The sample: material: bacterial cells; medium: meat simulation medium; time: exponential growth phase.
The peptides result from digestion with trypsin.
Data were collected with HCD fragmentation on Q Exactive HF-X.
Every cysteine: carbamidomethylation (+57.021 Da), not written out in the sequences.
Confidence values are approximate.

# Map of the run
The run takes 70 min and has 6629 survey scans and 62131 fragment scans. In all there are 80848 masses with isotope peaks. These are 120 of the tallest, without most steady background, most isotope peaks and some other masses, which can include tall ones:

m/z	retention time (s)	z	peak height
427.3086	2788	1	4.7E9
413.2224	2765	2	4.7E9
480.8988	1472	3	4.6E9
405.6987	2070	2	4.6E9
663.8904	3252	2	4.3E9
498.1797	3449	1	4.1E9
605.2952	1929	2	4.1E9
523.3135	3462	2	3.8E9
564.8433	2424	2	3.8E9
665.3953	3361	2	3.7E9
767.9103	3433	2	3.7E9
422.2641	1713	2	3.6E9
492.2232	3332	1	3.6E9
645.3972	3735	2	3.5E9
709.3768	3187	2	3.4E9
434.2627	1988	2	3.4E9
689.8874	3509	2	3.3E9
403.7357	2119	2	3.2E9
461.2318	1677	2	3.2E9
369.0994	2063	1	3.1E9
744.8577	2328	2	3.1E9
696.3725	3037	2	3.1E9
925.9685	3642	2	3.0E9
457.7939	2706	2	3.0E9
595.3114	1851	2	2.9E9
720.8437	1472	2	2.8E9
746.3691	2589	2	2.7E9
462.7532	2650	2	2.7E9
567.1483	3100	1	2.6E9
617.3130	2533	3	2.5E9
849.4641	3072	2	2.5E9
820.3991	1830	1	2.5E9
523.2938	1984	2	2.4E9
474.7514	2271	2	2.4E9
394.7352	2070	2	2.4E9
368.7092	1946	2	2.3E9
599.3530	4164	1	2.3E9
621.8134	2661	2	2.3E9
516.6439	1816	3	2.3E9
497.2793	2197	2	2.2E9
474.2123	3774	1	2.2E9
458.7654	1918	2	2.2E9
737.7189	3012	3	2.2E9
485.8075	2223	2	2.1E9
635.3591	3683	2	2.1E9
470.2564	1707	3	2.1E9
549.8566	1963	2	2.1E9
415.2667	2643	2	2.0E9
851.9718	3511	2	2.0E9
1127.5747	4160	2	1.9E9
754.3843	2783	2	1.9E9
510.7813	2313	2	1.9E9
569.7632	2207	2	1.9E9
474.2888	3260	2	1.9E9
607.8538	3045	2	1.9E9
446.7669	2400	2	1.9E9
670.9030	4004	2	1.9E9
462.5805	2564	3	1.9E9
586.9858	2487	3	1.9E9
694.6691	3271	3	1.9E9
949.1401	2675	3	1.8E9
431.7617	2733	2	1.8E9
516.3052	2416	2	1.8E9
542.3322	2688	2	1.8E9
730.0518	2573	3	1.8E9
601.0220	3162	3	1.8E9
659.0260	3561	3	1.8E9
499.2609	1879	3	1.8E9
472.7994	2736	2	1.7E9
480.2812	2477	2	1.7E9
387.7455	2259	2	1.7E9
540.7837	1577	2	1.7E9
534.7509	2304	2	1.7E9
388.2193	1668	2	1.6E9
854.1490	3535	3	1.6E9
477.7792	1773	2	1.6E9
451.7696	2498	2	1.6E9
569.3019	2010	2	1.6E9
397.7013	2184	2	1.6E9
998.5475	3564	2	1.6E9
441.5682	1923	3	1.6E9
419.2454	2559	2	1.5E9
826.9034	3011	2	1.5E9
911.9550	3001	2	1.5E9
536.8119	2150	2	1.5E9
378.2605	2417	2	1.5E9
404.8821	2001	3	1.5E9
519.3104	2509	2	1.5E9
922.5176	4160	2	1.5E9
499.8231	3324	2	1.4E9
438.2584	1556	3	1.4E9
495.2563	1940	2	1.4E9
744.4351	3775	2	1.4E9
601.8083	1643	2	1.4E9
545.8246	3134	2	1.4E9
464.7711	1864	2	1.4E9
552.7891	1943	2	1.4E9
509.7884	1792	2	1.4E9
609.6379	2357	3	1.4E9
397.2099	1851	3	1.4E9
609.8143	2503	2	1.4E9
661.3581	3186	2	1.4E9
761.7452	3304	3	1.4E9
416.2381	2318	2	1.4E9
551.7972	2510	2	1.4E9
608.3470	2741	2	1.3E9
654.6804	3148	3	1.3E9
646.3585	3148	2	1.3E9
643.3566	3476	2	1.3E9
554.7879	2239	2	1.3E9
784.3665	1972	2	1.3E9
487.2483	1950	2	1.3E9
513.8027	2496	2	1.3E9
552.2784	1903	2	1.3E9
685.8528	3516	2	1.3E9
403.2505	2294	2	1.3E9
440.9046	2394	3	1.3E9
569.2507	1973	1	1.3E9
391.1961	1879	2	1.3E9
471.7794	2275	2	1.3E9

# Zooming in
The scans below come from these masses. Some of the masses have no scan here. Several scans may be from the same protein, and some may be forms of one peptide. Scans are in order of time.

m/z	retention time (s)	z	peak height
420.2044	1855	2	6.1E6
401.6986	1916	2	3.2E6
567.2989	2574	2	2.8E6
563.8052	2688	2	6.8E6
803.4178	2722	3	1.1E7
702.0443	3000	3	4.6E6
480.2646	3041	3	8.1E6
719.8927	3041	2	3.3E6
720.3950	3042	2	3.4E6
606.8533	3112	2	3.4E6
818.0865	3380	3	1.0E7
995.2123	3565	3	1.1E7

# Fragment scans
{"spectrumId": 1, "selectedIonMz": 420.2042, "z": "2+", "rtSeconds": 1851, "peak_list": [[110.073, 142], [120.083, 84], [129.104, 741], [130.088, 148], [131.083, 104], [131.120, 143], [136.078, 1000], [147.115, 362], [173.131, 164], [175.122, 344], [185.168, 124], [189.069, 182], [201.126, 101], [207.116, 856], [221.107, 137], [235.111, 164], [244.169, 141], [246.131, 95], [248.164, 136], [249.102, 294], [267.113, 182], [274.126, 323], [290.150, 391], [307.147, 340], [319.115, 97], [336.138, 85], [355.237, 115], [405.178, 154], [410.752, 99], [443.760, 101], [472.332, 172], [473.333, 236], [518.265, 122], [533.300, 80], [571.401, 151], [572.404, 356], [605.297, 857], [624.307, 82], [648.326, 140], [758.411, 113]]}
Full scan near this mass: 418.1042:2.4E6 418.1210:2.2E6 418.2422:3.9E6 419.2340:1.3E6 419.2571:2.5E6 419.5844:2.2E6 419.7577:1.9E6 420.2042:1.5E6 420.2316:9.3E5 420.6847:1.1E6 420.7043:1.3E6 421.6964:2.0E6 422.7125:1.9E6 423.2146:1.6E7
Rank 1: AYSIDDR
Estimated probability: 99%
Source protein: GNAT family N-acetyltransferase (RAK27_16995, A0AAW9JXJ1)
Ion assignments: 136.08 -> Y immonium; 173.13 -> internal-SI-CO; 175.12 -> y1; 201.13 -> internal-SI; 207.12 -> a2; 235.11 -> b2; 290.15 -> y2; 405.18 -> y3; 518.27 -> y4; 605.30 -> y5

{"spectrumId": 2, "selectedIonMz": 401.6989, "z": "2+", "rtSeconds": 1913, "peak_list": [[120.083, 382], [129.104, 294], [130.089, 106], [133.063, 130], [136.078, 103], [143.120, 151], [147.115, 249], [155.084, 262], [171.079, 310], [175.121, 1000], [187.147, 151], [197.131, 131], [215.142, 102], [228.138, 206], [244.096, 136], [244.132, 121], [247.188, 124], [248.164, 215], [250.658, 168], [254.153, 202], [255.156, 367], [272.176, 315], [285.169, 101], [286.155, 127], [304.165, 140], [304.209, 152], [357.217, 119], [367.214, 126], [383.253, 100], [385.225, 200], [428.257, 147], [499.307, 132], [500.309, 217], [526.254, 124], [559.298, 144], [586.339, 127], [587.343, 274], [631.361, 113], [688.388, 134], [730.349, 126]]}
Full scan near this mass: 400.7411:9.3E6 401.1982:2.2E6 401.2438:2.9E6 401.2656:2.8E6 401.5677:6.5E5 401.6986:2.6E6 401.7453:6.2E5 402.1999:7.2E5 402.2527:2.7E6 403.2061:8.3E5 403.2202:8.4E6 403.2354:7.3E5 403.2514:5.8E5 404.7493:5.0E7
Rank 1: AGFYDTK picked at isotope +1
Estimated probability: 75%
Source protein: GNAT family N-acetyltransferase (RAK27_16995, A0AAW9JXJ1), if the peptide is right
Ion assignments: 120.08 -> F immonium; 130.09 -> y1-NH3; 136.08 -> Y immonium; 147.12 -> y1; 248.16 -> y2; 526.25 -> y4; 730.35 -> y6

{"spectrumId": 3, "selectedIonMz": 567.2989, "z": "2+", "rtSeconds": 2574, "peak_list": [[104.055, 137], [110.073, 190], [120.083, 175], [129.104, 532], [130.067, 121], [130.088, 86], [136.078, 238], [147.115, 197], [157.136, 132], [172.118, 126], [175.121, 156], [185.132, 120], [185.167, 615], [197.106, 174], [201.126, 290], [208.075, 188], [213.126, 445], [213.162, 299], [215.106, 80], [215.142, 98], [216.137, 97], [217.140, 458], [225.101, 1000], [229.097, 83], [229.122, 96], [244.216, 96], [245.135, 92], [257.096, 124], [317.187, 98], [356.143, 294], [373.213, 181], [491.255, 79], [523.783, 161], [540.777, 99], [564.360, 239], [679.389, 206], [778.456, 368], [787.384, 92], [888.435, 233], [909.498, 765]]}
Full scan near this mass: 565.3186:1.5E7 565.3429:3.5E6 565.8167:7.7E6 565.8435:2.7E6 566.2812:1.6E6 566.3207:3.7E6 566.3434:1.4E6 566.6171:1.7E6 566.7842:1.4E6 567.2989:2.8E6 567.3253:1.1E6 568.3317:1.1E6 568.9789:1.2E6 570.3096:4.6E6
Rank 1: SHMVDIYLR
Estimated probability: 99%
Source protein: GNAT family N-acetyltransferase (RAK27_16995, A0AAW9JXJ1)
Ion assignments: 104.06 -> M immonium; 110.07 -> H immonium; 136.08 -> Y immonium; 175.12 -> y1; 197.11 -> a2; 201.13 -> internal-DI-CO; 215.11 -> internal-VD; 225.10 -> b2; 229.12 -> internal-DI; 356.14 -> b3; 491.26 -> internal-VDIY; 523.78 -> y8++; 564.36 -> y4; 679.39 -> y5; 778.46 -> y6; 909.50 -> y7

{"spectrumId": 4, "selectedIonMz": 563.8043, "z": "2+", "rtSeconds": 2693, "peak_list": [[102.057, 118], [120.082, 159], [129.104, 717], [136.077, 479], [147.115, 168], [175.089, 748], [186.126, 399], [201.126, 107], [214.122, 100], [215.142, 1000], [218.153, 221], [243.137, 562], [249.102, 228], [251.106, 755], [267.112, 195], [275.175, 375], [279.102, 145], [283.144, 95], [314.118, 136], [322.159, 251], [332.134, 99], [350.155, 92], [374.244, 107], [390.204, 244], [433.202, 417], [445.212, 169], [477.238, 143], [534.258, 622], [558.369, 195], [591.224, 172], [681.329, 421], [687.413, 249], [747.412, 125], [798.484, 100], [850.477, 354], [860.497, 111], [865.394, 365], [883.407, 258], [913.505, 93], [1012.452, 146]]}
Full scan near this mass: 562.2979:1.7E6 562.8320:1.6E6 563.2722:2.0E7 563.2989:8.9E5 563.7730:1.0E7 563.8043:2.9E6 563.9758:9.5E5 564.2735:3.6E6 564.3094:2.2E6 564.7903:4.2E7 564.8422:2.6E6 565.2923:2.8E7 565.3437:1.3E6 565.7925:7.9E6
Rank 1: no confident match

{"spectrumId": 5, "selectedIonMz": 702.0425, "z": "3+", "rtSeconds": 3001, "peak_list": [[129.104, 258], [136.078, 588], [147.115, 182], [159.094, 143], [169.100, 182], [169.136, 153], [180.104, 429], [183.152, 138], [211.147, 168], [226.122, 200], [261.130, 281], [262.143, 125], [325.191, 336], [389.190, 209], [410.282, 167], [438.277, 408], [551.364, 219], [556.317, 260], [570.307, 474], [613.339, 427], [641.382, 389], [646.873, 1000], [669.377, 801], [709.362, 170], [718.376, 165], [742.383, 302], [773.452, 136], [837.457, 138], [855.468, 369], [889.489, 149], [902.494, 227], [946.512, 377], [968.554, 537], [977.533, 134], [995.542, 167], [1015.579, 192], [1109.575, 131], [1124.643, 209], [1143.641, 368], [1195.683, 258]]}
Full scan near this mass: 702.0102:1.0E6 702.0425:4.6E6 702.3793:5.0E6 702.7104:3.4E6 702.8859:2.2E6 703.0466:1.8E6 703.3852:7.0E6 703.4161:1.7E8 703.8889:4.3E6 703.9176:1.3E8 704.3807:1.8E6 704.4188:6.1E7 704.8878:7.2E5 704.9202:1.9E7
Rank 1: RGEVQVPAGTYGWTLQVDK
Estimated probability: 90%
Source protein: L,D-transpeptidase family protein (RAK27_03105, A0AAW9JY63)
Ion assignments: 129.10 -> y1-H2O; 136.08 -> Y immonium; 147.12 -> y1; 159.09 -> W immonium; 226.12 -> internal-PAG; 262.14 -> y2; 325.19 -> internal-QVP; 570.31 -> b5; 641.38 -> a6; 669.38 -> b6; 709.36 -> y13-H2O++; 718.38 -> y13++; 889.49 -> y7; 946.51 -> y8; 977.53 -> b10-H2O; 995.54 -> b10; 1109.58 -> y9
Looks chimeric with: LM[Oxidation]QLEIEEAALK/2 at m/z 702.38, with 261.13 -> b2; 389.19 -> b3; 773.45 -> y7; 902.49 -> y8; 1015.58 -> y9; 1143.64 -> y10

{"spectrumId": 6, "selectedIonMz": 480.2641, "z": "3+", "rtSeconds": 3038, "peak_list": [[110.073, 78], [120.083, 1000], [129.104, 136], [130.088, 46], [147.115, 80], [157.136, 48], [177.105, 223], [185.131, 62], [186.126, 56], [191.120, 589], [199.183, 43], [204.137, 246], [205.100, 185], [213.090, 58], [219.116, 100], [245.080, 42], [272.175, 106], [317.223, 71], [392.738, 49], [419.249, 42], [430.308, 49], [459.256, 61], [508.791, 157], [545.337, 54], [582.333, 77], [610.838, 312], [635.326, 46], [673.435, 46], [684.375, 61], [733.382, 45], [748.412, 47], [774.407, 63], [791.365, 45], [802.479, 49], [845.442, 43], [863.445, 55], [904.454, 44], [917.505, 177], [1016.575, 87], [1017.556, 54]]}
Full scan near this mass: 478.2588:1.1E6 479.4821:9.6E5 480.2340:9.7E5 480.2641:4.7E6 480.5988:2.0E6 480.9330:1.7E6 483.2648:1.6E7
Rank 1: AFGFVDEKDIIGK
Estimated probability: 99%
Source protein: Signal peptidase I (lepB, A0AAW9KBJ4)
Ion assignments: 120.08 -> F immonium; 129.10 -> y1-H2O; 130.09 -> y1-NH3; 147.12 -> y1; 177.11 -> internal-FG-CO; 186.13 -> y2-H2O; 191.12 -> a2; 204.14 -> y2; 205.10 -> internal-FG; 219.12 -> b2; 245.08 -> internal-DE; 317.22 -> y3; 392.74 -> y7-H2O++; 430.31 -> y4; 459.26 -> y8++; 508.79 -> y9++; 545.34 -> y5; 582.33 -> y10++; 610.84 -> y11++; 673.44 -> y6; 684.38 -> y12++; 802.48 -> y7; 917.51 -> y8; 1016.58 -> y9

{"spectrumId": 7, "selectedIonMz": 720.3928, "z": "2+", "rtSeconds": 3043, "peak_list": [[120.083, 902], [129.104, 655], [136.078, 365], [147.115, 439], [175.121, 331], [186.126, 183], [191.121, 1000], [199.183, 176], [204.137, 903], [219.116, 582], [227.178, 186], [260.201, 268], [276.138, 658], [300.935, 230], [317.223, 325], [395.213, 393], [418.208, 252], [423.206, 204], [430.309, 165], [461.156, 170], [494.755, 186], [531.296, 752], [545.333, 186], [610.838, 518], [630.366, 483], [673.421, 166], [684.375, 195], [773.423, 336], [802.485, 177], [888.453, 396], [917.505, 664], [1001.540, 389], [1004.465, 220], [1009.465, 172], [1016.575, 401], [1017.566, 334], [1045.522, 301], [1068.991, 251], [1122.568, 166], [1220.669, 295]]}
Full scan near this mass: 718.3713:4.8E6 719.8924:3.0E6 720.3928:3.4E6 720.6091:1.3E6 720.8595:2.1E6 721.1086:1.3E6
Rank 1: AFGFVDEKDIIGK picked at isotope +1
Estimated probability: 99%
Source protein: Signal peptidase I (lepB, A0AAW9KBJ4)
Ion assignments: 120.08 -> F immonium; 129.10 -> y1-H2O; 147.12 -> y1; 186.13 -> y2-H2O; 191.12 -> a2; 199.18 -> internal-II-CO; 204.14 -> y2; 219.12 -> b2; 227.18 -> internal-II; 276.14 -> b3; 317.22 -> y3; 395.21 -> a4; 423.21 -> b4; 430.31 -> y4; 545.33 -> y5; 610.84 -> y11++; 684.38 -> y12++; 802.49 -> y7; 917.51 -> y8; 1016.58 -> y9; 1122.57 -> b10; 1220.67 -> y11

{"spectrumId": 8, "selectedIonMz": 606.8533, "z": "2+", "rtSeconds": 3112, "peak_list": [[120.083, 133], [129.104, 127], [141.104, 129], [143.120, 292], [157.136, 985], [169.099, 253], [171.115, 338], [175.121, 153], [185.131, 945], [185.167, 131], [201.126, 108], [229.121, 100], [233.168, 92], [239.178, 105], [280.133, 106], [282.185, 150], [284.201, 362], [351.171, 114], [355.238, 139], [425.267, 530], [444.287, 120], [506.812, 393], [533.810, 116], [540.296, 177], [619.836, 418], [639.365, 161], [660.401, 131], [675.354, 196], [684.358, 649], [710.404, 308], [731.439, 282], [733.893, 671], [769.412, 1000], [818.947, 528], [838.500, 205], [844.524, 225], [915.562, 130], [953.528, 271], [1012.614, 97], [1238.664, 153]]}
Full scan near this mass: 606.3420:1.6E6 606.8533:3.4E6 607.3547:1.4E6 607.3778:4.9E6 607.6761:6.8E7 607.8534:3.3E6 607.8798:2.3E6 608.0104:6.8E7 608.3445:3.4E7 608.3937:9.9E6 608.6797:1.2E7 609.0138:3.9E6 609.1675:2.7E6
Rank 1: EAPALAADILTK
Estimated probability: 90%
Source protein: L,D-transpeptidase family protein (RAK27_03105, A0AAW9JY63)
Ion assignments: 129.10 -> y1-H2O; 280.13 -> b3-H2O; 351.17 -> b4-H2O; 506.81 -> y10++; 660.40 -> y6; 731.44 -> y7; 844.52 -> y8; 915.56 -> y9; 1012.61 -> y10
Looks chimeric with: ALVAVEGDIDKAVDHLR/3 at m/z 607.68, with 175.12 -> y1; 185.13 -> b2; 284.20 -> b3; 355.24 -> b4; 425.27 -> y3; 540.30 -> y4; 639.37 -> y5; 710.40 -> y6; 838.50 -> y7; 953.53 -> y8; 1238.66 -> y11

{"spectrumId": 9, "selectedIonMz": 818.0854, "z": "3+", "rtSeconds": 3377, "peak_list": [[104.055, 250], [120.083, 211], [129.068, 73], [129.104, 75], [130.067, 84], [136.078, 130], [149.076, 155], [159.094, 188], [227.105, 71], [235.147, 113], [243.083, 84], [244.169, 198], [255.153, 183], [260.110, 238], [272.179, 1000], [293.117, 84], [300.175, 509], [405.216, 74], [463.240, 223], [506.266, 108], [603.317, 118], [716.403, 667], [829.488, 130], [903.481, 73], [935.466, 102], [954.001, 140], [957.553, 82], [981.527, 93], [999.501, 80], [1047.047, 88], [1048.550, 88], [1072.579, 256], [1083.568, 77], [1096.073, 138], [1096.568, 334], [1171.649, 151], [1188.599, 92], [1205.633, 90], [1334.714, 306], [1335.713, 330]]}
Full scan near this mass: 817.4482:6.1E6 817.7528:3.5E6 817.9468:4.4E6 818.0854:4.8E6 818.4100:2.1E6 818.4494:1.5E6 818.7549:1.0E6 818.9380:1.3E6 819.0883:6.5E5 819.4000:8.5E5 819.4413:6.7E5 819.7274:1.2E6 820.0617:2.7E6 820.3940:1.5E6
Rank 1: AGETWTSDFDLEQLTGTNKIPK picked at isotope +1
Estimated probability: 60%
Source protein: Signal peptidase I (lepB, A0AAW9KBJ4), if the peptide is right
Ion assignments: 120.08 -> F immonium; 129.07 -> b2; 129.10 -> y1-H2O; 159.09 -> W immonium; 244.17 -> y2; 903.48 -> y16++; 954.00 -> y17++; 1047.05 -> y18++

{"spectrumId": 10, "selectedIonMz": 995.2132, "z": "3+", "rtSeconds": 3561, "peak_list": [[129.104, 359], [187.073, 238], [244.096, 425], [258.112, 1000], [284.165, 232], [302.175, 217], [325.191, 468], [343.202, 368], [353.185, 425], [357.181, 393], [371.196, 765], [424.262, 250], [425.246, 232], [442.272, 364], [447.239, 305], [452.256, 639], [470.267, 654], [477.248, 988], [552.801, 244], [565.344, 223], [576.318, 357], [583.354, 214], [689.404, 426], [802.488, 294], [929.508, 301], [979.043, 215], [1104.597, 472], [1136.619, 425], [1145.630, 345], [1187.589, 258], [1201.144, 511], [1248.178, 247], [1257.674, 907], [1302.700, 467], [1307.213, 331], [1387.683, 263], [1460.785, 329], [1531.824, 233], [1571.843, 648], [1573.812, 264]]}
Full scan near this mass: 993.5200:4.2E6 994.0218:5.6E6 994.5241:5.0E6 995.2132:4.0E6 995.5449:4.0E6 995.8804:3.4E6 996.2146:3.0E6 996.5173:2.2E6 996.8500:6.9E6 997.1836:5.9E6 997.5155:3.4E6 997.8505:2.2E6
Rank 1: EGALVLETDVVTGKPATPTPAGVFSVWNK
Estimated probability: 90%
Source protein: L,D-transpeptidase family protein (RAK27_03105, A0AAW9JY63)
Ion assignments: 129.10 -> y1-H2O; 187.07 -> b2; 258.11 -> b3; 325.19 -> internal-PAGV; 343.20 -> a4; 353.19 -> b4-H2O; 371.20 -> b4; 442.27 -> a5; 447.24 -> y3; 452.26 -> b5-H2O; 470.27 -> b5; 552.80 -> y10++; 565.34 -> b6-H2O; 583.35 -> b6; 929.51 -> y18++; 979.04 -> y19++; 1104.60 -> y10; 1136.62 -> y22++; 1201.14 -> y23++; 1257.67 -> y24++; 1302.70 -> y12; 1307.21 -> y25++; 1571.84 -> y15
Looks chimeric with: DAGLTASDIDEVILVGGSTR/2 at m/z 995.02, with 244.10 -> b3; 357.18 -> b4; 477.25 -> y5; 576.32 -> y6; 689.40 -> y7; 802.49 -> y8; 1145.63 -> y11; 1460.79 -> y14; 1531.82 -> y15

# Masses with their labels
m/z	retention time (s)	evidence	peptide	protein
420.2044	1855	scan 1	AYSIDDR	GNAT family N-acetyltransferase (A0AAW9JXJ1)
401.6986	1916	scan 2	AGFYDTK picked at isotope +1 (uncertain)	GNAT family N-acetyltransferase (A0AAW9JXJ1), if the peptide is right
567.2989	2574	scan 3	SHMVDIYLR	GNAT family N-acetyltransferase (A0AAW9JXJ1)
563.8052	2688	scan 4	unknown	-
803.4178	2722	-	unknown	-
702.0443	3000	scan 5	RGEVQVPAGTYGWTLQVDK	L,D-transpeptidase family protein (A0AAW9JY63)
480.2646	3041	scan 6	AFGFVDEKDIIGK	lepB
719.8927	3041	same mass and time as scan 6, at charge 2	AFGFVDEKDIIGK	lepB
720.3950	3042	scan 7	AFGFVDEKDIIGK picked at isotope +1	lepB
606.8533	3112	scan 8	EAPALAADILTK	L,D-transpeptidase family protein (A0AAW9JY63)
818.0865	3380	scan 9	AGETWTSDFDLEQLTGTNKIPK picked at isotope +1 (uncertain)	lepB, if the peptide is right
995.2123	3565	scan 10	EGALVLETDVVTGKPATPTPAGVFSVWNK	L,D-transpeptidase family protein (A0AAW9JY63)

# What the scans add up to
- Scans 1 and 3: 2 peptides of GNAT family N-acetyltransferase (RAK27_16995, A0AAW9JXJ1). These scans cover residues 2-10 and 84-90 of its 165 residues. Scan 2 may belong here too.
- Scans 5, 8 and 10: 3 peptides of L,D-transpeptidase family protein (RAK27_03105, A0AAW9JY63). These scans cover residues 281-311 and 349-377 of its 451 residues.